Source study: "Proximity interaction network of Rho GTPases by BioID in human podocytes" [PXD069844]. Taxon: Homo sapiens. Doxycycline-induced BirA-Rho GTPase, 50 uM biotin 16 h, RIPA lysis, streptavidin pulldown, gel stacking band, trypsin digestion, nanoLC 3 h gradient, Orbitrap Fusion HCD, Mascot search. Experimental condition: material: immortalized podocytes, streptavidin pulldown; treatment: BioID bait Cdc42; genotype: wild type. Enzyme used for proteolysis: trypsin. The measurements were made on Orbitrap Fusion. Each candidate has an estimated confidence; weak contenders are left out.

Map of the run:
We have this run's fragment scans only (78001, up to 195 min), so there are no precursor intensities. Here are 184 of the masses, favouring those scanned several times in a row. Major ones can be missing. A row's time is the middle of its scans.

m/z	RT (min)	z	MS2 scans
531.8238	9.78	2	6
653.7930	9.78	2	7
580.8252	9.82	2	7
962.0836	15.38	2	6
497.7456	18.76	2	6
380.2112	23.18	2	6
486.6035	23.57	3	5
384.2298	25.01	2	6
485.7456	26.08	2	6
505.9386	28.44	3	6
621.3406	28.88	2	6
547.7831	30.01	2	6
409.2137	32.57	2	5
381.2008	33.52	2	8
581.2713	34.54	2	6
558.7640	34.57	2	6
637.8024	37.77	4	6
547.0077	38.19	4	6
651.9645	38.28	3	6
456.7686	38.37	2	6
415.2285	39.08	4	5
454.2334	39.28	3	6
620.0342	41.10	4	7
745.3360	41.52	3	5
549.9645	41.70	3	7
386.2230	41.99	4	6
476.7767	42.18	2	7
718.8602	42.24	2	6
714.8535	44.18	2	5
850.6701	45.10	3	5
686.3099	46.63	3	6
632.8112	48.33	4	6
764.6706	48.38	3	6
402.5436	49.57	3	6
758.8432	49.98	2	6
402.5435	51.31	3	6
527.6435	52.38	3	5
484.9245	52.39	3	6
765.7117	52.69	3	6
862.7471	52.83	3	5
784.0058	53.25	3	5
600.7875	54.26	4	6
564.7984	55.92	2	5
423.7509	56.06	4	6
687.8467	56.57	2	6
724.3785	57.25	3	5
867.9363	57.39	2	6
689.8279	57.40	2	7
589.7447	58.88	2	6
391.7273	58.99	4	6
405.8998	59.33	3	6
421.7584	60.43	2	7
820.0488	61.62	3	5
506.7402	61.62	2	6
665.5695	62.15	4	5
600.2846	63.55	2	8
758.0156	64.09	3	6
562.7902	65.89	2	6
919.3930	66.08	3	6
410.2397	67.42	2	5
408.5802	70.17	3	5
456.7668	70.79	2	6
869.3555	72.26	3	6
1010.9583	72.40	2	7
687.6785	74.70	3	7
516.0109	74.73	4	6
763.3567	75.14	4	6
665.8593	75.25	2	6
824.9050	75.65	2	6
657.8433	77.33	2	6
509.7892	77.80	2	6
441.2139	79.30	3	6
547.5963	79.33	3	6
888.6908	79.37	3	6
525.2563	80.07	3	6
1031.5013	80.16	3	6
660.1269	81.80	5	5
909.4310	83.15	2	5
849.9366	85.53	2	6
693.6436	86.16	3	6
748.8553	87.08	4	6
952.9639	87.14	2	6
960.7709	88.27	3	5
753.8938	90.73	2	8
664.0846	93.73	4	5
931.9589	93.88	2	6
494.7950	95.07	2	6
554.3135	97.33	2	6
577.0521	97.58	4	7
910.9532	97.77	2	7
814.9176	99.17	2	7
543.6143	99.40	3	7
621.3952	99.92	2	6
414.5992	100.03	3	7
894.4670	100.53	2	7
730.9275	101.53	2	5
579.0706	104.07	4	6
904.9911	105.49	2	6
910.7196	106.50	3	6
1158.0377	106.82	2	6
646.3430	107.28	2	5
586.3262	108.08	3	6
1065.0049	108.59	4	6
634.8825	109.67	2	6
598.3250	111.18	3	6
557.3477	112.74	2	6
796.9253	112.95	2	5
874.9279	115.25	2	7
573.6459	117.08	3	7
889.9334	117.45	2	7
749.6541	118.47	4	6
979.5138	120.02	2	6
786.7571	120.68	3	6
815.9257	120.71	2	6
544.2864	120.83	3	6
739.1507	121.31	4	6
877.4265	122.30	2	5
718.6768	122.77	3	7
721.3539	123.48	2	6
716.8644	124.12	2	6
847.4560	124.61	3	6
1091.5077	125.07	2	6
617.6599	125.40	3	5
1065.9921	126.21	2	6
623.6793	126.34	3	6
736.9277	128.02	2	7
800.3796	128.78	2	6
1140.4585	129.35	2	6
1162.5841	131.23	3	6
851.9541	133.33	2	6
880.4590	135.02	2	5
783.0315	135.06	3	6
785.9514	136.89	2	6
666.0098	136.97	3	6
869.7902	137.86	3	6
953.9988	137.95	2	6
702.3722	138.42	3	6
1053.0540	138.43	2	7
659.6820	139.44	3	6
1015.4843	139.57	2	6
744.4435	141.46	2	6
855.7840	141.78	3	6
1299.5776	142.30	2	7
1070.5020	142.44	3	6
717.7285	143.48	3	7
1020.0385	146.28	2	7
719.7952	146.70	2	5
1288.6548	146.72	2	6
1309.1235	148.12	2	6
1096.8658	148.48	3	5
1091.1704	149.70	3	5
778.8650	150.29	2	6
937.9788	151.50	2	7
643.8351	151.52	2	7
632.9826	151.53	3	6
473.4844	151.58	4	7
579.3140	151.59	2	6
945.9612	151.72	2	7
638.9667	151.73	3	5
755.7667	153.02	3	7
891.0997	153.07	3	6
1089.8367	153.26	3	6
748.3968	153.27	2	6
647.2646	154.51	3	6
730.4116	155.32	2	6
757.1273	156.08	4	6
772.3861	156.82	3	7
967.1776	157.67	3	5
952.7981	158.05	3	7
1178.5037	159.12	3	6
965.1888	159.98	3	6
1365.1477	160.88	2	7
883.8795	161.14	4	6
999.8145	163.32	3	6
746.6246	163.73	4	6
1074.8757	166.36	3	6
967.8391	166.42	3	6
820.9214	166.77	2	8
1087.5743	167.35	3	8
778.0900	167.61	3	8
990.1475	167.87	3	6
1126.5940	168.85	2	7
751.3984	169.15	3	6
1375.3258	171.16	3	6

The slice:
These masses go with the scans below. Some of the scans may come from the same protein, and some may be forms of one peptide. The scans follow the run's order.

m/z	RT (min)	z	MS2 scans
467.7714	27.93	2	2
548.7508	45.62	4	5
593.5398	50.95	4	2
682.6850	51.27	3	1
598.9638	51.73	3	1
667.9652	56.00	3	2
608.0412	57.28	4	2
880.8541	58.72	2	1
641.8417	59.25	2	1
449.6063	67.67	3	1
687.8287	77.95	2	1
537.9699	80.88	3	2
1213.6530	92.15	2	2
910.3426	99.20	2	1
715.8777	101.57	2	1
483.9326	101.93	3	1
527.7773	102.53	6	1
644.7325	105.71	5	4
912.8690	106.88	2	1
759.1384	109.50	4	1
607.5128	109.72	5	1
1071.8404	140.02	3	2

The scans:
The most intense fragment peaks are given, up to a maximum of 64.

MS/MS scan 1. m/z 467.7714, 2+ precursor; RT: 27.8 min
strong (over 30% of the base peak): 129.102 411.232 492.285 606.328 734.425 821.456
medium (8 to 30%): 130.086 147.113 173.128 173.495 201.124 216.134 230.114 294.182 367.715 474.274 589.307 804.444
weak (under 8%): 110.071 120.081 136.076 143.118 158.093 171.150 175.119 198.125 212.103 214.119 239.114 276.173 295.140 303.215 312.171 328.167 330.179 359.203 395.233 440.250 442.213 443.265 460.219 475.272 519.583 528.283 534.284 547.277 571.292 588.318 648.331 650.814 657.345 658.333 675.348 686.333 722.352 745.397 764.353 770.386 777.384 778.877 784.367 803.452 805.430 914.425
Best hit: ISKNPTFK (firm, 99%)
Marked peaks: Imm-F = 120.081, y_1-H2O = 129.102, y_1-NH3 = 130.086, y_1 = 147.113, a_2 = 173.128, int SK-H2O = 198.125, b_2 = 201.124, int NP = 212.103, int SK = 216.134, y_2-H2O = 276.173, y_2 = 294.182, int SKN-H2O = 312.171, int SKN = 330.179, y_6-NH3++ = 359.203, y_6++ = 367.715, y_3 = 395.233, y_7++ = 411.232, b_4 = 443.265, int NPTF = 460.219, y_4-H2O = 474.274, y_4 = 492.285, y_5-H2O = 588.318, y_5-NH3 = 589.307, y_5 = 606.328, y_6 = 734.425, y_7-H2O = 803.452, y_7 = 821.456

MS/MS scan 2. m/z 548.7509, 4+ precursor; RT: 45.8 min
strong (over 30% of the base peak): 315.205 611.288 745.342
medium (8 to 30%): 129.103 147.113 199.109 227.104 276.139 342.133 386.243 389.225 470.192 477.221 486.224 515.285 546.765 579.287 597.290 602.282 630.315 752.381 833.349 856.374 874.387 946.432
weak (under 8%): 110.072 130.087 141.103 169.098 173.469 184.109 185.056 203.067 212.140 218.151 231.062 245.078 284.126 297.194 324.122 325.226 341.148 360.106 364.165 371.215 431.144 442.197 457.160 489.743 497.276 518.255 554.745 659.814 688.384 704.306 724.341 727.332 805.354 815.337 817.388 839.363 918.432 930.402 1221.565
Best hit: M[+15.9949]KLPEHPEGGEPEDDEAPAK (firm, 99%)
Marked peaks: Imm-H = 110.072, y_1-H2O = 129.103, y_1-NH3 = 130.087, int AP-CO = 141.103, y_1 = 147.113, int AP = 169.098, int PE-CO = 199.109, int DD-CO = 203.067, b_2-CH4SO = 212.140, y_2 = 218.151, int PE = 227.104, int DD = 231.062, int ED = 245.078, b_2 = 276.139, int PEG = 284.126, y_3-H2O = 297.194, y_3 = 315.205, int PED-H2O = 324.122, b_3-CH4SO = 325.226, int PEGG = 341.148, int PED = 342.133, int EDD = 360.106, int PEH = 364.165, b_3-H2O = 371.215, y_4 = 386.243, b_3 = 389.225, int DDEA = 431.144, int PEDD = 457.160, int PEGGE = 470.192, y_9-H2O++ = 477.221, y_9++ = 486.224, b_8++ = 489.743, y_5-H2O = 497.276, y_5 = 515.285, b_9++ = 518.255, b_10++ = 546.765, b_11-H2O++ = 602.282, b_11++ = 611.288, y_6 = 630.315, b_12++ = 659.814, b_6-CH4SO = 688.384, b_13++ = 724.341, y_7-H2O = 727.332, y_7 = 745.342, b_6 = 752.381, b_15++ = 839.363, y_8-H2O = 856.374, y_8 = 874.387, b_17-H2O++ = 930.402, b_11 = 1221.565

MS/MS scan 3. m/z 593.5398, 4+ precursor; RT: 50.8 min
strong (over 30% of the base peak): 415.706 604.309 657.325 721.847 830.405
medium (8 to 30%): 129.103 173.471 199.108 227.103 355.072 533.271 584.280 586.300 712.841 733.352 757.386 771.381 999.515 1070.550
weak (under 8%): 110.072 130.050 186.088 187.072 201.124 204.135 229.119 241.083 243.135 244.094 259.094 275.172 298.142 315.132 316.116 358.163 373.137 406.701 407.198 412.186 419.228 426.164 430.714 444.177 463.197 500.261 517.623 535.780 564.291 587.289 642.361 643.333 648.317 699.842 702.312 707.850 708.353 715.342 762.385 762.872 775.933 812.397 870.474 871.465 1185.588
Best hit: KKGQEADLEAGGEEVPEANGSAGK (firm, 99%)
Marked peaks: b_2++ = 129.103, int GQ = 186.088, int AD = 187.072, int PE-CO = 199.108, int DL-CO = 201.124, y_2 = 204.135, int PE = 227.103, int DL = 229.119, int EE-H2O = 241.083, int LE = 243.135, int GGE = 244.094, int EE = 259.094, y_3 = 275.172, int PEA = 298.142, int GQE = 315.132, int EAD = 316.116, int DLE = 358.163, int GGEE = 373.137, y_9-H2O++ = 406.701, int PEAN = 412.186, y_9++ = 415.706, y_5 = 419.228, int QEAD = 444.177, b_9++ = 500.261, y_6 = 533.271, b_10++ = 535.780, b_11++ = 564.291, y_7-H2O = 586.300, y_7 = 604.309, b_6 = 642.361, b_13-H2O++ = 648.317, b_13++ = 657.325, b_14-H2O++ = 712.841, y_8-H2O = 715.342, b_14++ = 721.847, y_8 = 733.352, b_7 = 757.386, b_15-NH3++ = 762.872, b_15++ = 771.381, y_9-H2O = 812.397, y_9 = 830.405, b_8 = 870.474, b_9 = 999.515, b_10 = 1070.550

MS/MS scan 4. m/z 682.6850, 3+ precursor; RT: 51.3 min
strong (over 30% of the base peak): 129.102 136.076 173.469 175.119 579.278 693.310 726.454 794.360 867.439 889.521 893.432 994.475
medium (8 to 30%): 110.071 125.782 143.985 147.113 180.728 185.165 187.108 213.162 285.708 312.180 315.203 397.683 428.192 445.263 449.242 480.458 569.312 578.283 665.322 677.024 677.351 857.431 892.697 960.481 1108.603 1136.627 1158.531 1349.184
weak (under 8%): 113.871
Best hit: K[+58.0055]KVLAQYYTVTDEHHR (tentative, 40%) or KK[+58.0055]VLAQYYTVTDEHHR (speculative, 30%) or another sequence or form (speculative, 30%)
Marked peaks (first sequence): Imm-H = 110.071, Imm-Y = 136.076, y_1 = 175.119, int VL-CO = 185.165, int VL = 213.162, y_2 = 312.180, b_2 = 315.203, y_6++ = 397.683, b_7++ = 445.263, y_3 = 449.242, y_4 = 578.283, y_9++ = 579.278, y_5 = 693.310, b_6 = 726.454, y_6 = 794.360, y_14-H2O++ = 857.431, b_7 = 889.521, y_7 = 893.432, y_8 = 994.475

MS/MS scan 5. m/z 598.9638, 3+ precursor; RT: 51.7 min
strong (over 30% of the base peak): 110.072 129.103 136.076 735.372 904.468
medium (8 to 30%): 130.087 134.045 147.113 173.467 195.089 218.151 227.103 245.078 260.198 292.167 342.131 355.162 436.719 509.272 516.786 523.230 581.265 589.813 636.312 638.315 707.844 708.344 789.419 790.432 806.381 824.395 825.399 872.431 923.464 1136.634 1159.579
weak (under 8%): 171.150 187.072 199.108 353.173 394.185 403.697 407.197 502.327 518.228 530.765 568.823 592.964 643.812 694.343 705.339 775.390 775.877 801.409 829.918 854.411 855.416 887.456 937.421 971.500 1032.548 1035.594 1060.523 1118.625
Best hit: HGAGAEISTVHPEQYAK (firm, 99%)
Marked peaks: Imm-H = 110.072, y_1-H2O = 129.103, y_1-NH3 = 130.087, Imm-Y = 136.076, y_1 = 147.113, b_2 = 195.089, int PE-CO = 199.108, y_2 = 218.151, int PE = 227.103, b_8-H2O++ = 353.173, int PEQ = 355.162, b_5 = 394.185, b_9-H2O++ = 403.697, y_7++ = 436.719, y_4 = 509.272, int PEQY = 518.228, b_6 = 523.230, b_11++ = 530.765, p-H2O+++ = 592.964, b_7 = 636.312, y_5 = 638.315, b_13++ = 643.812, b_8-H2O = 705.339, b_14++ = 707.844, b_14++ isotope = 708.344, y_6 = 735.372, b_9-H2O = 806.381, b_9 = 824.395, b_9 isotope = 825.399, y_7 = 872.431, b_10 = 923.464, y_8 = 971.500, b_11 = 1060.523, y_10 = 1159.579

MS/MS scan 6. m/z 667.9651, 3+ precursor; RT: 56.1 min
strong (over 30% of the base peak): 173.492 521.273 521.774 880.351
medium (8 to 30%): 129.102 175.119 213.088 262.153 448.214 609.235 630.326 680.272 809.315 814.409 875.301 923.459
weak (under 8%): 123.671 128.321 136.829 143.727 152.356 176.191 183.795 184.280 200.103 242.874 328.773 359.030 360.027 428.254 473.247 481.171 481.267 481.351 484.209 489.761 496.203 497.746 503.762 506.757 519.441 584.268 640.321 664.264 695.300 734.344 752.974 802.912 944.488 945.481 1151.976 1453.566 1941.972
Best hit: IKADPDGPEAQAEAC[+58.0055]SGER (firm, 99%)
Marked peaks: y_1 = 175.119, b_4 = 428.254, y_4 = 448.214, y_9-NH3++ = 496.203, b_10++ = 497.746, y_5 = 609.235, b_6 = 640.321, y_6 = 680.272, y_7 = 809.315, y_8 = 880.351, b_9 = 923.459

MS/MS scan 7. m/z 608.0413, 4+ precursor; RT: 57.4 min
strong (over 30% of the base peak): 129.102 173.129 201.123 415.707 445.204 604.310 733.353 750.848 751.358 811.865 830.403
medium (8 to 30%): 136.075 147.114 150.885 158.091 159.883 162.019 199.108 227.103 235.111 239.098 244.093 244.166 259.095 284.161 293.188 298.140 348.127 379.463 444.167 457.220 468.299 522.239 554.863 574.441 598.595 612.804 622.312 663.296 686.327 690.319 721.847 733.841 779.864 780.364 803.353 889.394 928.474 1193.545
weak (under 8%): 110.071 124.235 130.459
Best hit: KK[+58.0055]GQEADLEAGGEEVPEANGSAGK (speculative, 30%) or another sequence or form (fair, 70%)
Marked peaks: y_1-H2O = 129.102, y_1 = 147.114, int GGE = 244.093, int PEA = 298.140, y_9++ = 415.707, y_7 = 604.310, b_12-H2O++ = 612.804, b_13++ = 686.327, y_8 = 733.353, b_14++ = 750.848, y_9 = 830.403, b_8 = 928.474

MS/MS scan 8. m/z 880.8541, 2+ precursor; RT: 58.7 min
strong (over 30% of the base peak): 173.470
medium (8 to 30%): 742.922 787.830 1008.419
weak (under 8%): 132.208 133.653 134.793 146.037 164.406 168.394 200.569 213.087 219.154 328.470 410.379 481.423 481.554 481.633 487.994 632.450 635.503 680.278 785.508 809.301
Best hit: ADPDGPEAQAEAC[+58.0055]SGER (good, 90%)
Marked peaks: y_6 = 680.278, y_15++ = 787.830, y_7 = 809.301, y_9 = 1008.419

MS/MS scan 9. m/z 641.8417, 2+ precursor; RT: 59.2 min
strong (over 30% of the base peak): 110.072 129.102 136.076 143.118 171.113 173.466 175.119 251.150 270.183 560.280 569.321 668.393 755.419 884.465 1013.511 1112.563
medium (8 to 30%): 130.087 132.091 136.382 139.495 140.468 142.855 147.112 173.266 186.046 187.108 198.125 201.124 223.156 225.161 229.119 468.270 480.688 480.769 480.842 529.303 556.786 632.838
Best hit: GIVEESVTGVHR (firm, 99%)
Marked peaks: Imm-H = 110.072, a_2 = 143.118, b_2 = 171.113, y_1 = 175.119, int SV = 187.108, int VT = 201.124, int VE = 229.119, b_3 = 270.183, y_4 = 468.270, y_10++ = 556.786, y_5 = 569.321, p-H2O++ = 632.838, y_6 = 668.393, y_7 = 755.419, y_8 = 884.465, y_9 = 1013.511, y_10 = 1112.563

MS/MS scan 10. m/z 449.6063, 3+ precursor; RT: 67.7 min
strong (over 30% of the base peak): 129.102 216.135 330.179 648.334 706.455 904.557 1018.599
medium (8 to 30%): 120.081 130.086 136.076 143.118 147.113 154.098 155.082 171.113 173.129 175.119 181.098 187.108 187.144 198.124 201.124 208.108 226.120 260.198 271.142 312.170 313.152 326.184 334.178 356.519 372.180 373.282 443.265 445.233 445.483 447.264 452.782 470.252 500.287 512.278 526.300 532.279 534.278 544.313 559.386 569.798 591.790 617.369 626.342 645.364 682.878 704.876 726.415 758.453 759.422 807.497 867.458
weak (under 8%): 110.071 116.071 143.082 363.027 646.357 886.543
Against scan 1, the neutral mass is about 412.27 Da heavier. The peaks in common include scan 1's b_2, b_4 and y_1. Shifted by that mass, divided by the ion's charge: scan 1's y_2 to 706.455 (y_5 here), y_3 to 807.497 (y_6 here), y_4 to 904.557 (y_7 here), y_5 to 1018.599 (y_8 here), y_7++ to 617.369 (y_10++ here).
Best hit: ISKNPTFK[+58.0055]LLK (fair, 75%) or another sequence or form (speculative, 25%)
Marked peaks: Imm-F = 120.081, y_1-H2O = 129.102, y_1-NH3 = 130.086, y_1 = 147.113, a_2 = 173.129, y_3++ = 187.144, b_2 = 201.124, y_2 = 260.198, int SKN-H2O = 312.170, int NPT = 313.152, int SKN = 330.179, y_3 = 373.282, b_4 = 443.265, int FK[+58.0055]L = 447.264, y_7++ = 452.782, int PTFK[+58.0055] = 532.279, b_9++ = 544.313, y_4 = 559.386, y_10++ = 617.369, int PTFK[+58.0055]L = 645.364, y_5 = 706.455, int PTFK[+58.0055]LL = 758.453, y_6 = 807.497, y_7-H2O = 886.543, y_7 = 904.557, y_8 = 1018.599

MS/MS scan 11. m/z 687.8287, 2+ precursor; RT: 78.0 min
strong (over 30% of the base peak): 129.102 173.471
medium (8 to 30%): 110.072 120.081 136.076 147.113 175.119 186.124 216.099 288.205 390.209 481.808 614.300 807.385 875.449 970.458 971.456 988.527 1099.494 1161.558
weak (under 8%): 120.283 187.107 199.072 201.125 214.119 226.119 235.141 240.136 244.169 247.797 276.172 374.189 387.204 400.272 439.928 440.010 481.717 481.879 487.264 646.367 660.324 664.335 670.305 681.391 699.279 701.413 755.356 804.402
Best hit: FKEYC[+58.0055]PQVFR (firm, 99%)
Marked peaks: Imm-F = 120.081, Imm-Y = 136.076, y_1 = 175.119, b_2 = 276.172, b_3-H2O = 387.204, y_9++ = 614.300, y_5 = 646.367, y_6 = 807.385, y_7 = 970.458, y_7 isotope = 971.456, y_8 = 1099.494

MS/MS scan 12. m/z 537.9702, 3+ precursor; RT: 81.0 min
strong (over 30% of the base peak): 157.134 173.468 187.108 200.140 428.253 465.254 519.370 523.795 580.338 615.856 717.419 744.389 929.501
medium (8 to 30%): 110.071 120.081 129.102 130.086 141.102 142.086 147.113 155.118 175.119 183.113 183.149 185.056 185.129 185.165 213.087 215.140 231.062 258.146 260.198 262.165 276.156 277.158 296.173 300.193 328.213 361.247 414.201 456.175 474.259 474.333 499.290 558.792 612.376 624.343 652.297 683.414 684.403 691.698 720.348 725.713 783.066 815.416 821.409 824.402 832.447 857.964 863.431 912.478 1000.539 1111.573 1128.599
Best hit: AILK[+58.0055]QAPDNEITIK (fair, 75%) or another sequence or form (speculative, 25%)
Marked peaks: y_1-H2O = 129.102, y_1-NH3 = 130.086, y_1 = 147.113, a_2 = 157.134, b_2 = 185.129, y_2 = 260.198, y_3 = 361.247, int LK[+58.0055]Q = 428.253, int PDNE = 456.175, y_8++ = 465.254, y_4 = 474.333, int LK[+58.0055]QA = 499.290, b_5 = 612.376, b_6 = 683.414, y_6 = 717.419, y_7-NH3 = 815.416, y_7 = 832.447, y_8-NH3 = 912.478, y_8 = 929.501, y_9 = 1000.539, y_10-NH3 = 1111.573, y_10 = 1128.599

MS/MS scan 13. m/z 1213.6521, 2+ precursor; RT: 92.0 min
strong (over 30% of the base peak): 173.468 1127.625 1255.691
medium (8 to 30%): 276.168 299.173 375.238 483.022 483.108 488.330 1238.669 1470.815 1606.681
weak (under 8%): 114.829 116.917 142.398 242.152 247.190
Best hit: GLQLGQTSTATIQPSQQAQIVTR (tentative, 60%) or another sequence or form (tentative, 40%)
Marked peaks: int LQ = 242.152, y_2 = 276.168, b_3 = 299.173, y_3 = 375.238, y_4 = 488.330, y_10 = 1127.625, y_11-NH3 = 1238.669, y_11 = 1255.691

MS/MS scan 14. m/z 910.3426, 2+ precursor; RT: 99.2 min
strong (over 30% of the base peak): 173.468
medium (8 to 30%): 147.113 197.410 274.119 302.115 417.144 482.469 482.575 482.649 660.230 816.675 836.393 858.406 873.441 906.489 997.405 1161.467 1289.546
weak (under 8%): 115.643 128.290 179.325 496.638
Best hit: DWDNEYC[+58.0055]SNEC[+58.0055]VVK (good, 90%)
Marked peaks: y_1 = 147.113, a_2 = 274.119, b_2 = 302.115, b_3 = 417.144, b_5 = 660.230, y_7 = 836.393, y_8 = 997.405

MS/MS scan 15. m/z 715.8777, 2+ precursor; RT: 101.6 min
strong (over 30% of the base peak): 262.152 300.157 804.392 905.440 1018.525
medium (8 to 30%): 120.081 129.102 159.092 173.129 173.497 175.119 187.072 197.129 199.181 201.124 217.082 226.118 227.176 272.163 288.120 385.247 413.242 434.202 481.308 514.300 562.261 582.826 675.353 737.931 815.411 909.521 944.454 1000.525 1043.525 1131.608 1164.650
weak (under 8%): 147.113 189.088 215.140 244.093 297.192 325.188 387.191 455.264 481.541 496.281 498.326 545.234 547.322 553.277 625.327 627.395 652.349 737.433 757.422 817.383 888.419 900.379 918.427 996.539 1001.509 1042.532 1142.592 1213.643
Best hit: GEILLTELQGDSR (firm, 99%)
Marked peaks: y_1 = 175.119, b_2 = 187.072, int LT-H2O = 197.129, int IL-CO = 199.181, int LT = 215.140, int IL = 227.176, y_2 = 262.152, a_3 = 272.163, b_3 = 300.157, a_4 = 385.247, b_4 = 413.242, y_4 = 434.202, y_5-NH3 = 545.234, y_5 = 562.261, y_6 = 675.353, y_7 = 804.392, y_8-NH3 = 888.419, y_8 = 905.440, y_9-H2O = 1000.525, y_9-NH3 = 1001.509, y_9 = 1018.525, y_10 = 1131.608
Likely interfering peptide: SEAVVEYVFSGSR (2+), giving b_2 = 217.082, b_3 = 288.120, b_4 = 387.191, y_5 = 553.277, y_6 = 652.349, y_7 = 815.411, y_8 = 944.454, y_9 = 1043.525, y_10 = 1142.592

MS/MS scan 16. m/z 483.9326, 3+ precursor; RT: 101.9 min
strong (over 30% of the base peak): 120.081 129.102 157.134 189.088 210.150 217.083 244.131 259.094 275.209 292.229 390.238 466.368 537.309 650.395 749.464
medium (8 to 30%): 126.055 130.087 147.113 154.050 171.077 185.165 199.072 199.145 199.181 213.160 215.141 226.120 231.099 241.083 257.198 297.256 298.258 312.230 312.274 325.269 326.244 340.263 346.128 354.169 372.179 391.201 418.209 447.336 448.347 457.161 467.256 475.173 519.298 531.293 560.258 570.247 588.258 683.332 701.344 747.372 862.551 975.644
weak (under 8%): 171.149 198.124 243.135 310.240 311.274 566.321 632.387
Best hit: SEEELLVIFN[+0.9840]KK (good, 90%)
Marked peaks: Imm-F = 120.081, y_1-H2O = 129.102, y_1-NH3 = 130.087, y_1 = 147.113, int LV-CO = 185.165, a_2 = 189.088, b_2-H2O = 199.072, int LV = 213.160, int EL-CO = 215.141, b_2 = 217.083, int EE-CO = 231.099, int EE-H2O = 241.083, int EL = 243.135, int N[+0.9840]K = 244.131, y_2-H2O = 257.198, int EE = 259.094, y_2 = 275.209, b_3 = 346.128, int EEL-H2O = 354.169, int EEL = 372.179, y_3 = 390.238, int FN[+0.9840]K = 391.201, b_4-H2O = 457.161, b_4 = 475.173, y_4-H2O = 519.298, y_4 = 537.309, b_5-H2O = 570.247, b_5 = 588.258, y_5 = 650.395, b_6-H2O = 683.332, b_6 = 701.344, y_6 = 749.464, y_7 = 862.551, y_8 = 975.644

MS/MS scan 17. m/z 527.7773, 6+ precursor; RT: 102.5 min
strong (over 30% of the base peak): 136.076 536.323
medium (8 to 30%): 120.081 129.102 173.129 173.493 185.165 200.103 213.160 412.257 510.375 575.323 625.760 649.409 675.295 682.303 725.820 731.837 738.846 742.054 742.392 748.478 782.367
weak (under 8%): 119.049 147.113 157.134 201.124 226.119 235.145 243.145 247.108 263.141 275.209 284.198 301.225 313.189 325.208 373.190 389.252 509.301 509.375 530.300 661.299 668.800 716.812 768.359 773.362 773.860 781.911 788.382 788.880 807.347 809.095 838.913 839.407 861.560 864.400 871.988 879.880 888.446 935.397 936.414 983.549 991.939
Best hit: VLAQYYTVTDEHHRSEEELLVIFNKK (good, 90%)
Marked peaks: Imm-F = 120.081, y_1-H2O = 129.102, Imm-Y = 136.076, y_1 = 147.113, int TV-CO = 173.129, a_2 = 185.165, int AQ = 200.103, int TV = 201.124, b_2 = 213.160, int NK = 243.145, y_2 = 275.209, b_3 = 284.198, int LAQ = 313.189, y_5++ = 325.208, y_3 = 389.252, b_4 = 412.257, y_4 = 536.323, b_5 = 575.323, y_5 = 649.409, y_18+++ = 742.054, y_18+++ isotope = 742.392, y_6 = 748.478, y_7 = 861.560

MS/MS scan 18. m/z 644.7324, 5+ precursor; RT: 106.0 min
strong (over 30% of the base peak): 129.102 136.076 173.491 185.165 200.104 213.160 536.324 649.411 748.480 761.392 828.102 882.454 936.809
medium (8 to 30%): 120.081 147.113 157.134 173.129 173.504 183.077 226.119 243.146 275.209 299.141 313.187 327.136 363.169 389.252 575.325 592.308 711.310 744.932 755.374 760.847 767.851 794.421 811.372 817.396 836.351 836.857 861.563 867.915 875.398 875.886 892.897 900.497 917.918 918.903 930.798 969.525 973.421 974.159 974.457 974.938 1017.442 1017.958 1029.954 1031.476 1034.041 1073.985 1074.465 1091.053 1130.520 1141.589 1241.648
Best hit: no reliable match

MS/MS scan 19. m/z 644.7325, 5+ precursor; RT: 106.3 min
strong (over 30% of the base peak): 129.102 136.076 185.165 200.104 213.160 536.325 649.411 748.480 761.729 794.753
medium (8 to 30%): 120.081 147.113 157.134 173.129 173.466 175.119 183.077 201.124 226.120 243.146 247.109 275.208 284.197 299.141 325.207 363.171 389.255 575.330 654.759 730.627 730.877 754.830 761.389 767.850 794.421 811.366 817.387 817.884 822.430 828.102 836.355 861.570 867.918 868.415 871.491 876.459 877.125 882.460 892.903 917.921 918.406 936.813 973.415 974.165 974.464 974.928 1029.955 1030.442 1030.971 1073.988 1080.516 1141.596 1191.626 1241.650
Best hit: no confident match

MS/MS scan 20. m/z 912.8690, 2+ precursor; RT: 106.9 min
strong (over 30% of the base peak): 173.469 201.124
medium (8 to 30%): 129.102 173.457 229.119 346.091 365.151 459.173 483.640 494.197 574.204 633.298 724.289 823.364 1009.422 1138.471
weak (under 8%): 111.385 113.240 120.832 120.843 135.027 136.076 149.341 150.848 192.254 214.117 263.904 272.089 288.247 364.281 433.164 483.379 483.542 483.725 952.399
Best hit: DIDDDLEGEVTEEC[+58.0055]GK (firm, 99%)
Marked peaks: y_1-H2O = 129.102, a_2 = 201.124, b_2 = 229.119, int DDD = 346.091, y_3 = 365.151, b_4 = 459.173, y_4 = 494.197, b_5 = 574.204, y_6 = 724.289, y_7 = 823.364, y_8 = 952.399, y_9 = 1009.422, y_10 = 1138.471

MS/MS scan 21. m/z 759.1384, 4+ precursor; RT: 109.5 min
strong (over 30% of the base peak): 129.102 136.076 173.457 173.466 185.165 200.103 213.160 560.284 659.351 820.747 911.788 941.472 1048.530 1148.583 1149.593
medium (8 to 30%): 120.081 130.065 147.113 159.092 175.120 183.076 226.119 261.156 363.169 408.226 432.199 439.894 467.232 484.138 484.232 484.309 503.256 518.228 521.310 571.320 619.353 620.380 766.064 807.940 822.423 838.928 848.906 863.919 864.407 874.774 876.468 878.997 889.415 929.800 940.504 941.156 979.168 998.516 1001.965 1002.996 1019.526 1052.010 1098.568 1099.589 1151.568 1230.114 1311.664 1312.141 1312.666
Relative to scan 17, the neutral mass is about 128.10 Da lighter. Recurring here: scan 17's b_2 and y_1. Shifted by that mass: that scan's y_3 to 261.156 (y_2 here), y_4 to 408.226 (y_3 here), y_5 to 521.310 (y_4 here), y_6 to 620.380 (y_5 here).
Best hit: VLAQYYTVTDEHHRSEEELLVIFNK (good, 90%)
Marked peaks: Imm-F = 120.081, y_1-H2O = 129.102, Imm-Y = 136.076, y_1 = 147.113, a_2 = 185.165, b_2 = 213.160, y_2 = 261.156, int AQY = 363.169, y_3 = 408.226, y_4 = 521.310, y_5 = 620.380, y_19+++ = 766.064, b_14-NH3++ = 848.906, y_21+++ = 874.774, y_15++ = 940.504, y_17++ = 1048.530, y_19++ = 1148.583, y_20++ = 1230.114, y_21++ = 1311.664

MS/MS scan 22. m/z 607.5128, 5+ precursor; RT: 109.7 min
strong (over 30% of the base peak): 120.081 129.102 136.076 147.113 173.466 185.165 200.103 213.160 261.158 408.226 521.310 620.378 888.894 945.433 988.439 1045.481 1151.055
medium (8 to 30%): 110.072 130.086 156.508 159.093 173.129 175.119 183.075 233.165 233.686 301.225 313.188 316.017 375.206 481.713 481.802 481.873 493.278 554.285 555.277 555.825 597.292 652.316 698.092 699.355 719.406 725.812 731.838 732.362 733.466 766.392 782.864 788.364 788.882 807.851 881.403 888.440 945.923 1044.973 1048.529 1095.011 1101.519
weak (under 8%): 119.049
The same neutral mass as scan 21, in a different charge state and at about the same time. Shared peaks include that scan's b_2, y_1, y_2, y_3, y_4, y_5 and y_17++.
Best hit: VLAQYYTVTDEHHRSEEELLVIFNK (good, 90%)
Marked peaks: Imm-H = 110.072, Imm-F = 120.081, y_1-H2O = 129.102, y_1-NH3 = 130.086, Imm-Y = 136.076, y_1 = 147.113, a_2 = 185.165, int AQ = 200.103, b_2 = 213.160, y_2 = 261.158, int LAQ = 313.188, int IFN = 375.206, y_3 = 408.226, y_4 = 521.310, y_5 = 620.378, y_17+++ = 699.355, y_6 = 733.466, y_17++ = 1048.529, b_19++ = 1151.055

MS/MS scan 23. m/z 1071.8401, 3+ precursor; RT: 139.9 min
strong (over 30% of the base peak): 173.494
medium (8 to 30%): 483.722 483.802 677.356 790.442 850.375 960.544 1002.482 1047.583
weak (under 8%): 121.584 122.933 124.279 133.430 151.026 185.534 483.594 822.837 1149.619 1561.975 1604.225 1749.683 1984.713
Best hit: not identified

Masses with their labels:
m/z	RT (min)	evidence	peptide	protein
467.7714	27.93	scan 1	ISKNPTFK	LYAR
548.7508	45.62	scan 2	M[+15.9949]KLPEHPEGGEPEDDEAPAK	LYAR
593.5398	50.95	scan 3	KKGQEADLEAGGEEVPEANGSAGK	LYAR
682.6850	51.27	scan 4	K[+58.0055]KVLAQYYTVTDEHHR (only a guess)	LYAR, if the peptide is right
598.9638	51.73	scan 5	HGAGAEISTVHPEQYAK	PIP4K2C
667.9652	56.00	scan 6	IKADPDGPEAQAEAC[+58.0055]SGER	NHP2
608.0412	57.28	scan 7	KK[+58.0055]GQEADLEAGGEEVPEANGSAGK (only a guess)	LYAR, if the peptide is right
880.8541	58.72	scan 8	ADPDGPEAQAEAC[+58.0055]SGER	NHP2
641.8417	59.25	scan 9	GIVEESVTGVHR	AHCYL1 (or a close relative)
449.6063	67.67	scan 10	ISKNPTFK[+58.0055]LLK (uncertain)	LYAR, if the peptide is right
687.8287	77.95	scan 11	FKEYC[+58.0055]PQVFR	PIP4K2C
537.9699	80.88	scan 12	AILK[+58.0055]QAPDNEITIK (uncertain)	LYAR, if the peptide is right
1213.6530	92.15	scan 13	GLQLGQTSTATIQPSQQAQIVTR (uncertain)	TOX4, if the peptide is right
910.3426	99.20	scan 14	DWDNEYC[+58.0055]SNEC[+58.0055]VVK	TOX4
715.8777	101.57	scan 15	GEILLTELQGDSR	PKN2
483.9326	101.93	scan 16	SEEELLVIFN[+0.9840]KK	LYAR
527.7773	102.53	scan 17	VLAQYYTVTDEHHRSEEELLVIFNKK	LYAR
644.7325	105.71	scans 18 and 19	unknown	-
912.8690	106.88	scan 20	DIDDDLEGEVTEEC[+58.0055]GK	PUF60
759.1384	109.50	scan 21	VLAQYYTVTDEHHRSEEELLVIFNK	LYAR
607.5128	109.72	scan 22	VLAQYYTVTDEHHRSEEELLVIFNK	LYAR
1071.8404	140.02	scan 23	unknown	-

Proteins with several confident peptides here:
- Scans 1, 2, 3, 16, 17, 21 and 22: 6 peptides of Cell growth-regulating nucleolar protein (LYAR, Q9NX58). These scans cover residues 224-247, 287-306 and 336-369 of its 379 residues. Scans 4, 7, 10 and 12 may belong here too.
- Scans 5 and 11: 2 peptides of Phosphatidylinositol 5-phosphate 4-kinase type-2 gamma (PIP4K2C, Q8TBX8). These scans cover residues 100-109 and 394-410 of its 421 residues.
- Scans 6 and 8: 2 peptides of H/ACA ribonucleoprotein complex subunit 2 (NHP2, Q9NX24). These scans cover residues 4-22 of its 153 residues.